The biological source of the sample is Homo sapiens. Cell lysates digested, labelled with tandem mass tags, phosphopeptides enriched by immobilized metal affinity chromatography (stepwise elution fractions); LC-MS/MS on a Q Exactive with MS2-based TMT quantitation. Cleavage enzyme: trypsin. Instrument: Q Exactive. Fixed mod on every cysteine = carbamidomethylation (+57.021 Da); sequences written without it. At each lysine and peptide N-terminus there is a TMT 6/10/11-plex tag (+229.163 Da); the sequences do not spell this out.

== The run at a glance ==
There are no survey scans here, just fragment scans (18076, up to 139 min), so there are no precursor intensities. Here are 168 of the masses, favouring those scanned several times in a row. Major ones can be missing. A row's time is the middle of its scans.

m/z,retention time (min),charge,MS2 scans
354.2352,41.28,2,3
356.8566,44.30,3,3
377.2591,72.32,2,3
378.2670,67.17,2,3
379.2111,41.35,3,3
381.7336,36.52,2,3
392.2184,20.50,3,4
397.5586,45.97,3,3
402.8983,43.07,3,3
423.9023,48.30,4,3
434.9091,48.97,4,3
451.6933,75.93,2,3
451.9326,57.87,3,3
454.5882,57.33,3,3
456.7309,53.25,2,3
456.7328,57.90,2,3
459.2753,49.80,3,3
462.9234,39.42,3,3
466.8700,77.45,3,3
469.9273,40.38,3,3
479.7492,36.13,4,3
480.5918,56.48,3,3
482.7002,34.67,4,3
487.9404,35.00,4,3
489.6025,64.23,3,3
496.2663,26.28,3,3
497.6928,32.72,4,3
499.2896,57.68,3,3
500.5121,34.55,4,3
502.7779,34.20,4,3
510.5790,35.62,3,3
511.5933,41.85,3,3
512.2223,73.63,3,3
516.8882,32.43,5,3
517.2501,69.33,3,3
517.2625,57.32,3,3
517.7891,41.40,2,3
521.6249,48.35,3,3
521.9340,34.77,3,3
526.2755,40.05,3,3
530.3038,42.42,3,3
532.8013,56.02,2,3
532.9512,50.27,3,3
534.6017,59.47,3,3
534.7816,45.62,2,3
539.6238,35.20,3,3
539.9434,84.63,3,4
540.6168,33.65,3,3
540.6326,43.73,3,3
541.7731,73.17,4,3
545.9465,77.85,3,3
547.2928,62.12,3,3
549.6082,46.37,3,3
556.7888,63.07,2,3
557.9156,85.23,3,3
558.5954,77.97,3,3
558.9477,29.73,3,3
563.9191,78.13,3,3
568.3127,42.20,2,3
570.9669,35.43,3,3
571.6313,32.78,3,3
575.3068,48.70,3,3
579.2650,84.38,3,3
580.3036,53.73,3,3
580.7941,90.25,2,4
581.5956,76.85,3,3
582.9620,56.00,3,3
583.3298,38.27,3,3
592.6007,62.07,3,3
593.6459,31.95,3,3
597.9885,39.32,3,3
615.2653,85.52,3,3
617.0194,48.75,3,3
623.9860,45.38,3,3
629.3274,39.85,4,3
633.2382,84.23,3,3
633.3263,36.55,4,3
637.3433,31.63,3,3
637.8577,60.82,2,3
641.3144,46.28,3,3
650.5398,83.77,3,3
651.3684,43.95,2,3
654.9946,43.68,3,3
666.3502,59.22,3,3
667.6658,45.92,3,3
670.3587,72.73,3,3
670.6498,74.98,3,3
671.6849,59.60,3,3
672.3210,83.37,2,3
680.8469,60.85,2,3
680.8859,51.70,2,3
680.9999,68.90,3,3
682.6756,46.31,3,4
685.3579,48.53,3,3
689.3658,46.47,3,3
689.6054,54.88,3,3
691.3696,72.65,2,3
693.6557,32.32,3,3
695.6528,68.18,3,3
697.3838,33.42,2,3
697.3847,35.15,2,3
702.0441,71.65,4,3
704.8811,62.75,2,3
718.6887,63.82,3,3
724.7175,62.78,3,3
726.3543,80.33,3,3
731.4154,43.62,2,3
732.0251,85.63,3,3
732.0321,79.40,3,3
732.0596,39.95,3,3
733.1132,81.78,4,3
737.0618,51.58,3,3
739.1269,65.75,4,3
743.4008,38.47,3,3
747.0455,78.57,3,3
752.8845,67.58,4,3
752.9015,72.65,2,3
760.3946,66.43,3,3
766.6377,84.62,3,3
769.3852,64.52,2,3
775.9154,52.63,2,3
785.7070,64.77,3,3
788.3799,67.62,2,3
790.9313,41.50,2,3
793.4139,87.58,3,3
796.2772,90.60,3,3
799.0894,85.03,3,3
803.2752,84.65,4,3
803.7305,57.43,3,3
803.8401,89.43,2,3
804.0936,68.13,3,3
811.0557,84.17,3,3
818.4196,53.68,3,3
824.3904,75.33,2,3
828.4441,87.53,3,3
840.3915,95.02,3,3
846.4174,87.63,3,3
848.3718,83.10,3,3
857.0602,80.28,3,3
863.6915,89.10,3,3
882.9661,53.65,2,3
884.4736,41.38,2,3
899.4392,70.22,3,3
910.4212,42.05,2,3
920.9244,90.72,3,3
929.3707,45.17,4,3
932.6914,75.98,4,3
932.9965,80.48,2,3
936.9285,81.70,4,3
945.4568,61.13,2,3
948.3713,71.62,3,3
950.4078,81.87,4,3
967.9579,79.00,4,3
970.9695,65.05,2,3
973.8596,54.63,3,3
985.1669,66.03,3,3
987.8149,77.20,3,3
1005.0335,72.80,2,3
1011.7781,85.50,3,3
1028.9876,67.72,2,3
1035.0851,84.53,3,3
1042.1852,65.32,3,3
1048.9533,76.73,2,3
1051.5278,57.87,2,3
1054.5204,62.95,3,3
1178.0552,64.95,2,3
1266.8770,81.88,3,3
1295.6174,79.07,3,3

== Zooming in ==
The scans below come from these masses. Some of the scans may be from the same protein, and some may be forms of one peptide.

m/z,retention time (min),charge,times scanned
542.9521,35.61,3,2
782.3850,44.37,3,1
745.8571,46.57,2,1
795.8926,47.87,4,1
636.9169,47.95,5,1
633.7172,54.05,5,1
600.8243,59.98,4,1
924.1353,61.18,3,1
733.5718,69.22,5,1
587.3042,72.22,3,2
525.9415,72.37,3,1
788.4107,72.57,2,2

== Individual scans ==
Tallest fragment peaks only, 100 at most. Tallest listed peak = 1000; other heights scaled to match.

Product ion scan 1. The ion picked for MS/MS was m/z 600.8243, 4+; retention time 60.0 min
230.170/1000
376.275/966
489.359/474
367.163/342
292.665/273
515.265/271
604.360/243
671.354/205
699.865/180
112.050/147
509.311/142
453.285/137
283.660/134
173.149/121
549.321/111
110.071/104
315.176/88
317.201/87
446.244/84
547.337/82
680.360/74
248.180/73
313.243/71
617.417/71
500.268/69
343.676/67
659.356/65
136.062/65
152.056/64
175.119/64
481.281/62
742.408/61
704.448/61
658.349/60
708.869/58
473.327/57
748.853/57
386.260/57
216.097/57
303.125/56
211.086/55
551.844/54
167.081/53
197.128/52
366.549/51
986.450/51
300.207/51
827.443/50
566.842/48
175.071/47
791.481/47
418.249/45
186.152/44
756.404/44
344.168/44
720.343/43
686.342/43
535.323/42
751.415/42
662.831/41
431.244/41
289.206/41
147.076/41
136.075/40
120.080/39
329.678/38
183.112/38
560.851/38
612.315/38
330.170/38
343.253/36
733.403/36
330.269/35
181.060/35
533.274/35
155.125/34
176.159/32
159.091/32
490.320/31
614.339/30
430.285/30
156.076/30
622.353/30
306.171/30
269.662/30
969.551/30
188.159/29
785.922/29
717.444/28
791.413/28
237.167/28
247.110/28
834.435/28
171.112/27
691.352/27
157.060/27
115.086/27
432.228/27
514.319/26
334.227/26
Assignments: 230.170 (cleaved tag), 289.206 (a1), 317.201 (b1), 376.275 (y1), 418.249 (a2), 446.244 (b2), 489.359 (y2), 515.265 (b3-H3PO4), 549.321 (b6-H3PO4^2), 612.315 (b4-H3PO4), 617.417 (y3), 659.356 (internal KEDG), 662.831 (b7^2), 671.354 (b8-H3PO4^2), 699.865 (b9-H3PO4^2), 704.448 (y4), 720.343 (b8^2), 748.853 (b9^2), 756.404 (b10-H3PO4^2), 791.481 (y5), 827.443 (internal PQKED)
ID: SES[Phospho]PQKEDGLSSQLK
Estimated confidence: strong, 90%

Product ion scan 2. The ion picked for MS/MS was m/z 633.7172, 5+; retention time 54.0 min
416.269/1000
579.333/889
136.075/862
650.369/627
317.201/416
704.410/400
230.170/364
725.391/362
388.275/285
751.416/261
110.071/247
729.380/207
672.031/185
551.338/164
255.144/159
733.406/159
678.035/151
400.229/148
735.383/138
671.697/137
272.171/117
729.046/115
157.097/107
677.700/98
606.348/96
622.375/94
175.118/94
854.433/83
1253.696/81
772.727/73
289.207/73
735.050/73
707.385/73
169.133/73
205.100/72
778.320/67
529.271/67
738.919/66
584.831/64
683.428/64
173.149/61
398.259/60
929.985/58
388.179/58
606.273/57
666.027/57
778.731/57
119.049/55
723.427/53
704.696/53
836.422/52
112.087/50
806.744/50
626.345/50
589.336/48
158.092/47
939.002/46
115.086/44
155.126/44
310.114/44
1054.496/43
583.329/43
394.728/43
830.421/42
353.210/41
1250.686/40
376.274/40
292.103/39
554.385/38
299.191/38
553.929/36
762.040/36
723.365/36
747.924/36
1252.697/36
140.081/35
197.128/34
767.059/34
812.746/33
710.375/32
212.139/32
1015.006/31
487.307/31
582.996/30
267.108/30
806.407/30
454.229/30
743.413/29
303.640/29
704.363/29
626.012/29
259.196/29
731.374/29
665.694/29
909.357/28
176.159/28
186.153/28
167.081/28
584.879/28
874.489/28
Assignments: 110.071 (imm. H), 112.087 (imm. R-NH3), 136.075 (imm. Y), 158.092 (y1-NH3), 169.133 (internal PV-CO), 175.118 (y1), 197.128 (internal PV), 230.170 (cleaved tag), 255.144 (y2-NH3), 267.108 (internal HE), 272.171 (y2), 289.207 (a1), 310.114 (internal GDH), 317.201 (b1), 388.275 (a2), 398.259 (b2-H2O), 400.229 (y3), 416.269 (b2), 454.229 (internal PVEQ), 487.307 (internal KE), 529.271 (y4), 551.338 (a3), 554.385 (internal PVK), 579.333 (b3), 606.348 (y8^2), 622.375 (a4), 650.369 (b4), 683.428 (internal PVKE), 704.363 (y15^3), 704.410 (y10^2), 704.696 (y15^3 13C), 707.385 (y6-H2O), 723.427 (a5), 725.391 (y6), 733.406 (b5-H2O), 738.919 (y11-H3PO4^2), 751.416 (b5), 836.422 (y7-H2O), 854.433 (y7), 1054.496 (b8)
ID: SVYATMGDHENRS[Phospho]PVKEPVEQPR
Estimated confidence: very strong, 99%

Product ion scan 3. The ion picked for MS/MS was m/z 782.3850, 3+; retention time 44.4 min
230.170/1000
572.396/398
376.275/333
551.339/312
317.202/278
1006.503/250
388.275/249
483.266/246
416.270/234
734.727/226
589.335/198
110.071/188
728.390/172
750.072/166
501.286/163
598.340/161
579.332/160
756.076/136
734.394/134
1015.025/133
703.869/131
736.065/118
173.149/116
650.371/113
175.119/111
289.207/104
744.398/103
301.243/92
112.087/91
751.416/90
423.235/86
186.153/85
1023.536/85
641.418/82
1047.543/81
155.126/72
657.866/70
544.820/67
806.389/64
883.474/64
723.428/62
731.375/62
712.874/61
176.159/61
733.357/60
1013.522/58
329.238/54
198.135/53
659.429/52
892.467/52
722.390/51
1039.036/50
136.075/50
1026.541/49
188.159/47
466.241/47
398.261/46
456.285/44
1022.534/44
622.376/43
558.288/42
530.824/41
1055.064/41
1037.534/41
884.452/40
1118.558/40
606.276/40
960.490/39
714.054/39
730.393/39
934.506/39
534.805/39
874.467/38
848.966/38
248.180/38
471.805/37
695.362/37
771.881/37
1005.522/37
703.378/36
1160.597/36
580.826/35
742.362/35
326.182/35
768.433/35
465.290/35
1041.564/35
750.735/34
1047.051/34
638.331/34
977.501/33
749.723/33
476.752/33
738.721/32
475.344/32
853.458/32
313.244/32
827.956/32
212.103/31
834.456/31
Against scan 2, the neutral mass is about 819.42 Da lighter. The peaks in common include that scan's b1, b2, b3, b4 and b5.
Assignments: 110.071 (imm. H), 112.087 (imm. R-NH3), 136.075 (imm. Y), 230.170 (cleaved tag), 289.207 (a1), 317.202 (b1), 376.275 (y1), 388.275 (a2), 398.261 (b2-H2O), 416.270 (b2), 456.285 (y6-H3PO4^2), 475.344 (y2), 551.339 (a3), 572.396 (y3), 579.332 (b3), 589.335 (y8-H3PO4^2), 622.376 (a4), 641.418 (y4-H3PO4), 650.371 (b4), 749.723 (parent-H3PO4^3), 751.416 (b5), 834.456 (b6-CH4SO), 1006.503 (b8-CH4SO)
ID: SVYATM[Oxidation]GDHENRS[Phospho]PVK
Estimated confidence: strong, 95%

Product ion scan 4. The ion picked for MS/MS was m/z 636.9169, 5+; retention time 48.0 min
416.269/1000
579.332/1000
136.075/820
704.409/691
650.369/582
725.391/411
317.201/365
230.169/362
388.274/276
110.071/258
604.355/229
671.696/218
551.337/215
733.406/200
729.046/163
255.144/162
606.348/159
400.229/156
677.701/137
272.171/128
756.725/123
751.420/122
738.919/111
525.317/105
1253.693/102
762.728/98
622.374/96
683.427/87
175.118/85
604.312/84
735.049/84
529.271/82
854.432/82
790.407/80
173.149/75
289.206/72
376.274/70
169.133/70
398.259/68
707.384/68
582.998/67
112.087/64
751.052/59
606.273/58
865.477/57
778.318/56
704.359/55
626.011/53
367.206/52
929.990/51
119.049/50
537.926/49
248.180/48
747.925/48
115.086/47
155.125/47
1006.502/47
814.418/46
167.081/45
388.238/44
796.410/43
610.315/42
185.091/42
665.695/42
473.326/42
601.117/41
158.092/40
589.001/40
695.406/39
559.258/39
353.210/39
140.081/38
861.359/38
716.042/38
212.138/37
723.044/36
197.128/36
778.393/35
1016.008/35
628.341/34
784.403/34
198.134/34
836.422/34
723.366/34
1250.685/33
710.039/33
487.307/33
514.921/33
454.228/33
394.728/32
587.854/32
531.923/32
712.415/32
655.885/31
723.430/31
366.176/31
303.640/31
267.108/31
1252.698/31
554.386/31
Compared with scan 2, the neutral mass is about 16.00 Da heavier. Shared peaks include scan 2's y2, y3, y4, y6, y7, y8^2, y10^2 and y15^3.
Assignments: 110.071 (imm. H), 112.087 (imm. R-NH3), 136.075 (imm. Y), 158.092 (y1-NH3), 169.133 (internal PV-CO), 175.118 (y1), 197.128 (internal PV), 230.169 (cleaved tag), 255.144 (y2-NH3), 267.108 (internal HE), 272.171 (y2), 289.206 (a1), 317.201 (b1), 388.274 (a2), 398.259 (b2-H2O), 400.229 (y3), 416.269 (b2), 454.228 (internal PVEQ), 487.307 (internal KE), 529.271 (y4), 551.337 (a3), 554.386 (internal PVK), 579.332 (b3), 606.348 (y8^2), 622.374 (a4), 628.341 (y5), 650.369 (b4), 655.885 (y9^2), 683.427 (internal PVKE), 695.406 (y10-H2O^2), 704.359 (y15^3), 704.409 (y10^2), 707.384 (y6-H2O), 725.391 (y6), 733.406 (b5-H2O), 738.919 (y11-H3PO4^2), 751.420 (b5), 836.422 (y7-H2O), 854.432 (y7), 1006.502 (b8-CH4SO)
ID: SVYATM[Oxidation]GDHENRS[Phospho]PVKEPVEQPR
Estimated confidence: very strong, 99%

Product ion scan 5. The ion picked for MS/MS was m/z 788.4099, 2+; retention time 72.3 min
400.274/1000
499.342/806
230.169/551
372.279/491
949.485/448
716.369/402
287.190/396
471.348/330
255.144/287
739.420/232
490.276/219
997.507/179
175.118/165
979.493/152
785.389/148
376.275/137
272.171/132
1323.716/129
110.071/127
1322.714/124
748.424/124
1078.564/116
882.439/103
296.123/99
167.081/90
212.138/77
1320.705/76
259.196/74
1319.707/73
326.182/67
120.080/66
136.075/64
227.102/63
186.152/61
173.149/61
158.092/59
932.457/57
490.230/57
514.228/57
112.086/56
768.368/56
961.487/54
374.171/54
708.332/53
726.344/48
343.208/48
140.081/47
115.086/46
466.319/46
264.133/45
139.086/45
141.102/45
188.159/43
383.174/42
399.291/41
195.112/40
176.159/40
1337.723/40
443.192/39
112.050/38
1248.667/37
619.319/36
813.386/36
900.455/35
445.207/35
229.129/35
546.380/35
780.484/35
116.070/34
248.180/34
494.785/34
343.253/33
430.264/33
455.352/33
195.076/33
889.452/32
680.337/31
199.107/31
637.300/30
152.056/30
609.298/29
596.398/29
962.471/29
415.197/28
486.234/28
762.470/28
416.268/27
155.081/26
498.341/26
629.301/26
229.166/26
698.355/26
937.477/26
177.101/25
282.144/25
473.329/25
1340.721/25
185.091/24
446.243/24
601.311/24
Assignments: 112.086 (imm. R-NH3), 120.080 (imm. F), 158.092 (y1-NH3), 175.118 (y1), 195.112 (internal PP), 199.107 (internal PE-CO), 227.102 (internal PE), 230.169 (cleaved tag), 255.144 (y2-NH3), 259.196 (a1), 272.171 (y2), 287.190 (b1), 326.182 (y3-NH3), 343.208 (y3), 372.279 (a2), 374.171 (internal PEF), 400.274 (b2), 445.207 (internal PEFA), 471.348 (a3), 490.276 (y4), 499.342 (b3), 596.398 (b4), 601.311 (y5-H2O), 619.319 (y5), 698.355 (y6-H2O), 716.369 (y6), 739.420 (parent-H3PO4^2), 762.470 (b6-H3PO4), 785.389 (y7-H3PO4), 882.439 (y8-H3PO4), 979.493 (y9-H3PO4), 1078.564 (y10-H3PO4)
ID: GLVPPS[Phospho]PEFAPR
Estimated confidence: very strong, 99%

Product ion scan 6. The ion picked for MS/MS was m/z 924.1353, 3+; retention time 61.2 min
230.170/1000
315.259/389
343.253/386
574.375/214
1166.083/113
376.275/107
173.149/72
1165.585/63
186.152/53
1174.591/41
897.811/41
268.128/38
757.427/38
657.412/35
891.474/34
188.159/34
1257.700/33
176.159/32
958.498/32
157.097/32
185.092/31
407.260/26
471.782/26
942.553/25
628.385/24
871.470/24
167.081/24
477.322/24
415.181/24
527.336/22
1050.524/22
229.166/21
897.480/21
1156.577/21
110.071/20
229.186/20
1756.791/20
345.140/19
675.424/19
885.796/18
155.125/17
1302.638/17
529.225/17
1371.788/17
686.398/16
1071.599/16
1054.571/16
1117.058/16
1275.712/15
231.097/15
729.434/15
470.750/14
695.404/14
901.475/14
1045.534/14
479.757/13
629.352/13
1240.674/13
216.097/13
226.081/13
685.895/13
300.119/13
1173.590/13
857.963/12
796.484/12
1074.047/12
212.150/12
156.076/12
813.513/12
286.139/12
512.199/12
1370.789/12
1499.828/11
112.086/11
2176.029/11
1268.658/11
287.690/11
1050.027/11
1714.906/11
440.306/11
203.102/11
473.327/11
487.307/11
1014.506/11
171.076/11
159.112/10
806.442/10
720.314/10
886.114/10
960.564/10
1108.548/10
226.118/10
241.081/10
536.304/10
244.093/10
Assignments: 112.086 (imm. R-NH3), 157.097 (internal PS-CO), 167.081 (internal PS-H2O), 185.092 (internal PS), 203.102 (internal TE-CO), 216.097 (internal SQ), 226.081 (internal EN-H2O), 230.170 (cleaved tag), 231.097 (internal TE), 244.093 (internal EN), 268.128 (internal PST-H2O), 286.139 (internal PST), 287.690 (y3^2), 315.259 (a1), 343.253 (b1), 345.140 (internal TEN), 376.275 (y1), 407.260 (y5-H3PO4^2), 415.181 (internal PSTE), 440.306 (b2), 471.782 (y6-H3PO4^2), 477.322 (y2), 527.336 (b3), 529.225 (internal PSTEN), 536.304 (y7-H3PO4^2), 574.375 (y3), 628.385 (b4), 629.352 (y9-H3PO4^2), 657.412 (y4-H3PO4), 685.895 (y10-H3PO4^2), 686.398 (y10-H3PO4^2 13C), 729.434 (a5), 757.427 (b5), 813.513 (y5-H3PO4), 857.963 (y13-H3PO4^2), 871.470 (b6), 891.474 (parent-H3PO4^3), 901.475 (y14-H3PO4^2), 942.553 (y6-H3PO4), 958.498 (b7), 1045.534 (b8), 1050.027 (b17-H3PO4^2), 1050.524 (b17-H3PO4^2 13C), 1071.599 (y7-H3PO4), 1117.058 (y18-H3PO4^2), 1165.585 (y19-H3PO4^2), 1166.083 (y19-H3PO4^2 13C), 1173.590 (b9), 1257.700 (y9-H3PO4), 1302.638 (b10), 1370.789 (y10-H3PO4), 1371.788 (y10-H3PO4 13C), 1499.828 (y11-H3PO4), 1714.906 (y13-H3PO4)
ID: IPSTENSSQEISVEERT[Phospho]PTK
Estimated confidence: very strong, 98%

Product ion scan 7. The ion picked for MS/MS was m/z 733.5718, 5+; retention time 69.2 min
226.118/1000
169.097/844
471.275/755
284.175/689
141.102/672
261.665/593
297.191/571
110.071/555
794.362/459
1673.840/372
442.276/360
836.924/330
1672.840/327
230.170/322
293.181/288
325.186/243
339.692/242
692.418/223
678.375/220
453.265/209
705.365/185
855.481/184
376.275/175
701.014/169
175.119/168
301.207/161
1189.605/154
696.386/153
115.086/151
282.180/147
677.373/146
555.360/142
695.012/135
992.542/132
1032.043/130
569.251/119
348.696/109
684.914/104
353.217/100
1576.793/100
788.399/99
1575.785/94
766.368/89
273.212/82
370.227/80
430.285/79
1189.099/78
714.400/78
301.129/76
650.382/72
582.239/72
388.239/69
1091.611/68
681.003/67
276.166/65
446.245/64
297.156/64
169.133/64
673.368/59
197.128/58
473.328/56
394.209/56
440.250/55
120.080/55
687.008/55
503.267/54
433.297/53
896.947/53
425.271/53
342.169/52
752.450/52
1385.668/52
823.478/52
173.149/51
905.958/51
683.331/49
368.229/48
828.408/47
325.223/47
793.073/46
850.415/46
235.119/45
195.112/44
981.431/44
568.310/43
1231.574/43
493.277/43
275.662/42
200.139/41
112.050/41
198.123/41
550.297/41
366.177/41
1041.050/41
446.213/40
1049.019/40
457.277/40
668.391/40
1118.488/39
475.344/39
Assignments: 110.071 (imm. H), 175.119 (y1), 226.118 (internal PAG), 230.170 (cleaved tag), 273.212 (a1), 282.180 (internal PAL), 297.156 (internal QPA), 301.207 (b1), 325.186 (internal PAGV), 353.217 (internal PALA), 366.177 (internal EVH), 370.227 (b2-H2O), 388.239 (b2), 394.209 (internal PQPA), 440.250 (internal PALAS), 442.276 (y4), 471.275 (b3-H3PO4), 493.277 (internal PAPAGV), 555.360 (y5), 568.310 (internal PALASQ), 569.251 (b3), 582.239 (internal PPEEE), 692.418 (y6), 696.386 (b5-H3PO4), 766.368 (a5), 788.399 (y13^2), 793.073 (y21^3), 794.362 (b5), 828.408 (y14-NH3^2), 836.924 (y14^2), 855.481 (y7), 896.947 (y15-NH3^2), 992.542 (y8), 1091.611 (y9), 1189.099 (y21^2), 1189.605 (y21^2 13C), 1575.785 (y13), 1576.793 (y13 13C), 1672.840 (y14), 1673.840 (y14 13C)
ID: AST[Phospho]PQPAPAGVPALASQHPPEEEVHYHLPVAR with an M+1 precursor
Estimated confidence: moderate, 80%
Other candidates: AST[Phospho]PQPAPAGVPALASQ[Deamidated]HPPEEEVHYHLPVAR, very weak, 5%

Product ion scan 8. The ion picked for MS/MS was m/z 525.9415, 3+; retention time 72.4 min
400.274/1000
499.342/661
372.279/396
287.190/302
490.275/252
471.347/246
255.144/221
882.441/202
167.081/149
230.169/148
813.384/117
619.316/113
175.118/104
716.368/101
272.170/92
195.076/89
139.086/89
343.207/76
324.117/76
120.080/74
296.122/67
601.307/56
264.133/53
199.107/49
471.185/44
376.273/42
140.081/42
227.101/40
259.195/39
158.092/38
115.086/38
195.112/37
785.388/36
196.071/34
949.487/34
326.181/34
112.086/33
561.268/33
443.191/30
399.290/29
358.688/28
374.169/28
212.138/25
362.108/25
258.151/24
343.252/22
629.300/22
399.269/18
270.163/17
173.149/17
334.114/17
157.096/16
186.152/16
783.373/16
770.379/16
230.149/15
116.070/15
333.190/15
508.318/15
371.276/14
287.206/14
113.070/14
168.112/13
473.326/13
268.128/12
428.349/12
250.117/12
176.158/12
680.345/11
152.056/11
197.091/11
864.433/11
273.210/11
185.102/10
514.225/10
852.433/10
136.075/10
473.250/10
The same neutral mass as scan 5, in a different charge state and at about the same time. The peaks in common include that scan's b2, b3, y1, y2, y3, y4, y5 and y6.
Assignments: 112.086 (imm. R-NH3), 120.080 (imm. F), 158.092 (y1-NH3), 175.118 (y1), 195.112 (internal PP), 199.107 (internal PE-CO), 227.101 (internal PE), 230.169 (cleaved tag), 255.144 (y2-NH3), 259.195 (a1), 272.170 (y2), 287.190 (b1), 326.181 (y3-NH3), 343.207 (y3), 358.688 (y6^2), 362.108 (internal PPS[Phospho]), 372.279 (a2), 374.169 (internal PEF), 400.274 (b2), 471.347 (a3), 473.250 (y4-NH3), 490.275 (y4), 499.342 (b3), 601.307 (y5-H2O), 619.316 (y5), 716.368 (y6), 785.388 (y7-H3PO4), 882.441 (y8-H3PO4)
ID: GLVPPS[Phospho]PEFAPR
Estimated confidence: very strong, 99%

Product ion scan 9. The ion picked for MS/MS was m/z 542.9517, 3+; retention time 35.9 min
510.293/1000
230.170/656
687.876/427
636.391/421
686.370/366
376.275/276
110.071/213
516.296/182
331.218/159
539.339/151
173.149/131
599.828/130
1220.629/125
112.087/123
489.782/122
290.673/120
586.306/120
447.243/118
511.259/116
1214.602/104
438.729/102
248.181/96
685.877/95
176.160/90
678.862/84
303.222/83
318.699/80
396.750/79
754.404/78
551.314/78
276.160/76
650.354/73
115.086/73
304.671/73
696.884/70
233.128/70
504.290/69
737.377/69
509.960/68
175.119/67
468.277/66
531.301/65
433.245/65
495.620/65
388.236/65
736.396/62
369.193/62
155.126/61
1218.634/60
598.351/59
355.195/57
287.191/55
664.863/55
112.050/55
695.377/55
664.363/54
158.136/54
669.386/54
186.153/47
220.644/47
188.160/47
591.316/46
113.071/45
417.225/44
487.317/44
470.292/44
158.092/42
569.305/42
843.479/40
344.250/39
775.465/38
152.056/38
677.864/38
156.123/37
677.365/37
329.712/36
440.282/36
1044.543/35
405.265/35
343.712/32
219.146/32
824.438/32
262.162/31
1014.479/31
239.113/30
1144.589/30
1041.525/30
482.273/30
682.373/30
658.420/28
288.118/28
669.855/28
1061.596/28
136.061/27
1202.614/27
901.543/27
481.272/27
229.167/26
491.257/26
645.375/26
Assignments: 110.071 (imm. H), 112.087 (imm. R-NH3), 230.170 (cleaved tag), 276.160 (b3-H3PO4^2), 303.222 (a1), 304.671 (b4-H3PO4^2), 318.699 (y3^2), 331.218 (b1), 369.193 (b5-H3PO4^2), 376.275 (y1), 388.236 (y4-NH3^2), 396.750 (y4^2), 417.225 (internal RPY), 440.282 (a2), 447.243 (b6-H3PO4^2), 468.277 (b2), 481.272 (y6-NH3^2), 489.782 (y6^2), 510.293 (parent-H3PO4^3), 531.301 (y7-H3PO4^2), 539.339 (y2), 551.314 (b3-H3PO4), 599.828 (y8-H3PO4^2), 636.391 (y3), 737.377 (b5-H3PO4), 775.465 (y4-NH3), 1061.596 (y7-H3PO4)
ID: THT[Phospho]GERPYK
Estimated confidence: very strong, 99%

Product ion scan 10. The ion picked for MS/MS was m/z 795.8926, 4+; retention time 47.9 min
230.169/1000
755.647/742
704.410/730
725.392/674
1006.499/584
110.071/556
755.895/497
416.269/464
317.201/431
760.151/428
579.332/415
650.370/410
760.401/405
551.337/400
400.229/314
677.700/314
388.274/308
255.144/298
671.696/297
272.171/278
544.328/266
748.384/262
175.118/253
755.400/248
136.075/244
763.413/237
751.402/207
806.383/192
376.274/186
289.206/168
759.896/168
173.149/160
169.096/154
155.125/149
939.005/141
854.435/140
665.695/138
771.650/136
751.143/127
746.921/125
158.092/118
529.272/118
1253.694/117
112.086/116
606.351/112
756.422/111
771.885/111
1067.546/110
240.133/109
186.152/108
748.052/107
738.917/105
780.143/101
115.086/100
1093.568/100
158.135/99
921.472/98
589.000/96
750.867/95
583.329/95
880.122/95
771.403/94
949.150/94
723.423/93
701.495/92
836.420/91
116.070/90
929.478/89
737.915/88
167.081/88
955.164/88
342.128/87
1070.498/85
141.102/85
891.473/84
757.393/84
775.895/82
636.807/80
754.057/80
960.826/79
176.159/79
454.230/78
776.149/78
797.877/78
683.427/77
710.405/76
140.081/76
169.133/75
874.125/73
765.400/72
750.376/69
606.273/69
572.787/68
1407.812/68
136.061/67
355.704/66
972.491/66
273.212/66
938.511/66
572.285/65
The same neutral mass as scan 4, in a different charge state and at about the same time. Shared peaks include that scan's y1, y2, y3, y4, y6, y7, y8^2 and y10^2.
Assignments: 110.071 (imm. H), 112.086 (imm. R-NH3), 136.075 (imm. Y), 158.092 (y1-NH3), 175.118 (y1), 230.169 (cleaved tag), 255.144 (y2-NH3), 272.171 (y2), 289.206 (a1), 317.201 (b1), 388.274 (a2), 400.229 (y3), 416.269 (b2), 454.230 (internal PVEQ), 529.272 (y4), 551.337 (a3), 579.332 (b3), 606.351 (y8^2), 650.370 (b4), 683.427 (internal PVKE), 704.410 (y10^2), 725.392 (y6), 738.917 (y11-H3PO4^2), 771.403 (parent-H3PO4^4), 771.650 (parent-H3PO4^4 13C), 836.420 (y7-H2O), 854.435 (y7), 891.473 (b7-CH4SO), 938.511 (y14-H3PO4^2), 939.005 (y14-H3PO4^2 13C), 1006.499 (b8-CH4SO), 1070.498 (b8), 1407.812 (y10)
ID: SVYATM[Oxidation]GDHENRS[Phospho]PVKEPVEQPR
Estimated confidence: very strong, 99%

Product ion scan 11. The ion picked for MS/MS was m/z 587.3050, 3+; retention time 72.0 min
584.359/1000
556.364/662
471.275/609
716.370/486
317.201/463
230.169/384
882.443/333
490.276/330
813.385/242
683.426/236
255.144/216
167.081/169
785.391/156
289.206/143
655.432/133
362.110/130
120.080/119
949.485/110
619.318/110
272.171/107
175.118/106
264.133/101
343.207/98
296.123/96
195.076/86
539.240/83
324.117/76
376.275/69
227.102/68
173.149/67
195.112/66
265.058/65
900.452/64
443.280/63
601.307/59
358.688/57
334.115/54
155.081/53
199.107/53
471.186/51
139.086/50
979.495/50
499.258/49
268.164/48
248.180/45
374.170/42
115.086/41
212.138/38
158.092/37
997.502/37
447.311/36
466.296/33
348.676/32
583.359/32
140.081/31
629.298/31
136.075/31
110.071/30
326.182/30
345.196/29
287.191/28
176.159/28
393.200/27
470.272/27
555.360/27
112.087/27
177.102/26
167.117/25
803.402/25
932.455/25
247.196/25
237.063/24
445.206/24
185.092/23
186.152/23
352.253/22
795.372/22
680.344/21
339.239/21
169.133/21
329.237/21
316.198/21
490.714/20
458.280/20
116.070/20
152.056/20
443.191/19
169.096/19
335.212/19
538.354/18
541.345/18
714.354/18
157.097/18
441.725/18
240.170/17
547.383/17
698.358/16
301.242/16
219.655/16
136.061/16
Compared with scan 5, this peptide measures about 184.09 Da heavier. Shared peaks include that scan's y1, y2, y3, y4, y5 and y6. Moved by the same mass: scan 5's b1 to 471.275 (b3 here), b2 to 584.359 (b4 here), b3 to 683.426 (b5 here).
Assignments: 112.087 (imm. R-NH3), 120.080 (imm. F), 155.081 (internal PG), 158.092 (y1-NH3), 167.117 (internal PP-CO), 169.096 (internal AP), 175.118 (y1), 195.112 (internal PP), 199.107 (internal PE-CO), 227.102 (internal PE), 230.169 (cleaved tag), 237.063 (internal PS[Phospho]-CO), 255.144 (y2-NH3), 265.058 (internal PS[Phospho]), 268.164 (internal PGL), 272.171 (y2), 289.206 (a1), 317.201 (b1), 326.182 (y3-NH3), 343.207 (y3), 358.688 (y6^2), 362.110 (internal PPS[Phospho]), 374.170 (internal PEF), 393.200 (y7-H3PO4^2), 441.725 (y8-H3PO4^2), 443.280 (a3), 445.206 (internal PEFA), 471.275 (b3), 490.276 (y4), 490.714 (y8^2), 539.240 (y9^2), 556.364 (a4), 584.359 (b4), 601.307 (y5-H2O), 619.318 (y5), 655.432 (a5), 683.426 (b5), 698.358 (y6-H2O), 716.370 (y6), 785.391 (y7-H3PO4), 882.443 (y8-H3PO4), 979.495 (y9-H3PO4)
ID: SPGLVPPS[Phospho]PEFAPR
Estimated confidence: very strong, 99%

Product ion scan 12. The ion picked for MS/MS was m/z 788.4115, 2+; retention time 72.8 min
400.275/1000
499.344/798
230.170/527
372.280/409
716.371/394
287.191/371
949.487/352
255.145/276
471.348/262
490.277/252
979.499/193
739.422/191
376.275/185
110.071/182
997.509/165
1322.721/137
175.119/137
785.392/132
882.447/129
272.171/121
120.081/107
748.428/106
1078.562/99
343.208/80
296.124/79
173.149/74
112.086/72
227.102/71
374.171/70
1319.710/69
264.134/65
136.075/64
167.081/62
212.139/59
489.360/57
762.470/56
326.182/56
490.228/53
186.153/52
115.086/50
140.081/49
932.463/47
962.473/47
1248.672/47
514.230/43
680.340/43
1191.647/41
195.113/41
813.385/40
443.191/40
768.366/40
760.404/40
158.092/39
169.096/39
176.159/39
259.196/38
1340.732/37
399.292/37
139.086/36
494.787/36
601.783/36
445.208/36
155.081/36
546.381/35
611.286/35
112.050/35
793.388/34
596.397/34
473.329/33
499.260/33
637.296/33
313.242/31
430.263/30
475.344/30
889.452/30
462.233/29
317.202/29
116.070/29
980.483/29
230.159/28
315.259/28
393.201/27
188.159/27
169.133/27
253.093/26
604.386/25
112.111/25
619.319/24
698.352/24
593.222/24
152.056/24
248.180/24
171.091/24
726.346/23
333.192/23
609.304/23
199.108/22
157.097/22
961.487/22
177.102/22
The same precursor as scan 5. Recurring here: scan 5's b3, b4, y1, y2, y3, y4, y5 and y6.
Assignments: 112.086 (imm. R-NH3), 120.081 (imm. F), 158.092 (y1-NH3), 169.096 (internal AP), 175.119 (y1), 195.113 (internal PP), 199.108 (internal PE-CO), 227.102 (internal PE), 230.170 (cleaved tag), 255.145 (y2-NH3), 259.196 (a1), 272.171 (y2), 287.191 (b1), 326.182 (y3-NH3), 343.208 (y3), 372.280 (a2), 374.171 (internal PEF), 393.201 (y7-H3PO4^2), 400.275 (b2), 445.208 (internal PEFA), 471.348 (a3), 490.277 (y4), 499.344 (b3), 596.397 (b4), 619.319 (y5), 716.371 (y6), 739.422 (parent-H3PO4^2), 762.470 (b6-H3PO4), 785.392 (y7-H3PO4), 882.447 (y8-H3PO4), 979.499 (y9-H3PO4), 1078.562 (y10-H3PO4), 1191.647 (y11-H3PO4)
ID: GLVPPS[Phospho]PEFAPR
Estimated confidence: very strong, 99%

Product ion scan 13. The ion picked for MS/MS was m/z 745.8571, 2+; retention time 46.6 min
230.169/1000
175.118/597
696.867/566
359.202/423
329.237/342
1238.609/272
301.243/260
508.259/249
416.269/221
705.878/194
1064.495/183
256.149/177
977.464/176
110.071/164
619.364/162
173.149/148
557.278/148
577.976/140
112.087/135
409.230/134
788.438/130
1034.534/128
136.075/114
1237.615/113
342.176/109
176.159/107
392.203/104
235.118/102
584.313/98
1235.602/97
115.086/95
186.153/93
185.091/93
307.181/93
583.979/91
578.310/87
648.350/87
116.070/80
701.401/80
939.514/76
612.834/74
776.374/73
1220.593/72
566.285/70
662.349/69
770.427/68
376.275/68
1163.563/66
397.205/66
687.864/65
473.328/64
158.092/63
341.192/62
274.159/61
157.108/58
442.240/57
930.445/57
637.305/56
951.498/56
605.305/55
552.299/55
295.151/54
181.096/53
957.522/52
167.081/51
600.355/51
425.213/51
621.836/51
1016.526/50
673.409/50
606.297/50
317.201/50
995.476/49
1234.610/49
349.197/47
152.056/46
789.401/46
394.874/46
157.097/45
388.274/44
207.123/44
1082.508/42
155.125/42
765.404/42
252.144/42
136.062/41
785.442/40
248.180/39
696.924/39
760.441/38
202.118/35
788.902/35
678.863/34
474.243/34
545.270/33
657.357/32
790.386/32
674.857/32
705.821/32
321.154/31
Assignments: 112.087 (imm. R-NH3), 136.075 (imm. Y), 157.108 (y1-H2O), 158.092 (y1-NH3), 175.118 (y1), 230.169 (cleaved tag), 301.243 (a1), 329.237 (b1), 341.192 (y3-H2O), 342.176 (y3-NH3), 359.202 (y3), 388.274 (a2), 416.269 (b2), 442.240 (y4-H3PO4), 600.355 (b4), 605.305 (y5-H3PO4), 673.409 (a5), 696.867 (parent-H3PO4^2), 701.401 (b5), 760.441 (a6), 770.427 (b6-H2O), 788.438 (b6), 951.498 (b7), 977.464 (y9-H3PO4), 1034.534 (b8-H3PO4), 1064.495 (y10-H3PO4)
ID: VSPSTSYT[Phospho]PSR
Estimated confidence: very strong, 99%

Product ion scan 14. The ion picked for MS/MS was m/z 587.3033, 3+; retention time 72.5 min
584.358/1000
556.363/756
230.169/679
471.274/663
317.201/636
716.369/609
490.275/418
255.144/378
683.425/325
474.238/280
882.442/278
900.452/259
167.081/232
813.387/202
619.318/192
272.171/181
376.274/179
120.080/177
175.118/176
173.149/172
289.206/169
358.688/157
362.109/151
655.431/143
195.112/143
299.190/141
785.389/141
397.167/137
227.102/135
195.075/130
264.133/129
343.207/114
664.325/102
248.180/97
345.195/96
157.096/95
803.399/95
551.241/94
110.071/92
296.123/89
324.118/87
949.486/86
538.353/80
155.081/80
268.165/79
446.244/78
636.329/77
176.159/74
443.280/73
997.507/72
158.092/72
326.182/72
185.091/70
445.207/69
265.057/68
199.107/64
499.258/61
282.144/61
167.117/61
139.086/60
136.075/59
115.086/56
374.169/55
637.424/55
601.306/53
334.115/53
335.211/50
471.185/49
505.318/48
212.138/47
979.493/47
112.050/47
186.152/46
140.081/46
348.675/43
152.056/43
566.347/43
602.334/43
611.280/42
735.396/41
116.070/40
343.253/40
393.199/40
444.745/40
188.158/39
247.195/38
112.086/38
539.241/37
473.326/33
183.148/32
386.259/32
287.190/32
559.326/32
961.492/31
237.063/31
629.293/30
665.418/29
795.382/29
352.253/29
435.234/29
Same precursor as scan 11. Shared peaks include that scan's y1, y2, y3, y4, y5, y6, y6^2 and y9^2.
Assignments: 112.086 (imm. R-NH3), 120.080 (imm. F), 155.081 (internal PG), 158.092 (y1-NH3), 167.117 (internal PP-CO), 175.118 (y1), 195.112 (internal PP), 199.107 (internal PE-CO), 227.102 (internal PE), 230.169 (cleaved tag), 237.063 (internal PS[Phospho]-CO), 255.144 (y2-NH3), 265.057 (internal PS[Phospho]), 268.165 (internal PGL), 272.171 (y2), 289.206 (a1), 317.201 (b1), 326.182 (y3-NH3), 343.207 (y3), 358.688 (y6^2), 362.109 (internal PPS[Phospho]), 374.169 (internal PEF), 386.259 (a2), 393.199 (y7-H3PO4^2), 443.280 (a3), 445.207 (internal PEFA), 471.274 (b3), 490.275 (y4), 539.241 (y9^2), 556.363 (a4), 566.347 (b4-H2O), 584.358 (b4), 601.306 (y5-H2O), 619.318 (y5), 655.431 (a5), 665.418 (b5-H2O), 683.425 (b5), 716.369 (y6), 785.389 (y7-H3PO4), 882.442 (y8-H3PO4), 979.493 (y9-H3PO4)
ID: SPGLVPPS[Phospho]PEFAPR
Estimated confidence: very strong, 99%

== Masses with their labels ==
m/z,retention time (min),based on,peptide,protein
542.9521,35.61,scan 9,THT[Phospho]GERPYK,ZNF768 (or a close relative)
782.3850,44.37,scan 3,SVYATM[Oxidation]GDHENRS[Phospho]PVK,SPEN
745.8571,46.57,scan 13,VSPSTSYT[Phospho]PSR,MCMBP
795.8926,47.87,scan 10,SVYATM[Oxidation]GDHENRS[Phospho]PVKEPVEQPR,SPEN
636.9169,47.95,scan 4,SVYATM[Oxidation]GDHENRS[Phospho]PVKEPVEQPR,SPEN
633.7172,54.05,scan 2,SVYATMGDHENRS[Phospho]PVKEPVEQPR,SPEN
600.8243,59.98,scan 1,SES[Phospho]PQKEDGLSSQLK,SPEN
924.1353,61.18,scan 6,IPSTENSSQEISVEERT[Phospho]PTK,SPEN
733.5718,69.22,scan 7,AST[Phospho]PQPAPAGVPALASQHPPEEEVHYHLPVAR with an M+1 precursor (uncertain),SPEN
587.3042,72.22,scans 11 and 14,SPGLVPPS[Phospho]PEFAPR,ZNF768
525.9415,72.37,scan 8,GLVPPS[Phospho]PEFAPR,ZNF768
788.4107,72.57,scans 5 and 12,GLVPPS[Phospho]PEFAPR,ZNF768

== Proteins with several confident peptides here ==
- Scans 1, 2, 3, 4, 6, 7 and 10: 5 peptides of Msx2-interacting protein (SPEN, Q96T58). These scans cover residues 1906-1928, 2124-2138, 2405-2424 and 3137-3168 of its 3664 residues.
- Scans 5, 8, 9, 11, 12 and 14: 3 peptides of Zinc finger protein 768 (ZNF768, Q9H5H4). These scans cover residues 90-103 and 310-318 of its 540 residues. 1 of the peptides could also come from a close relative.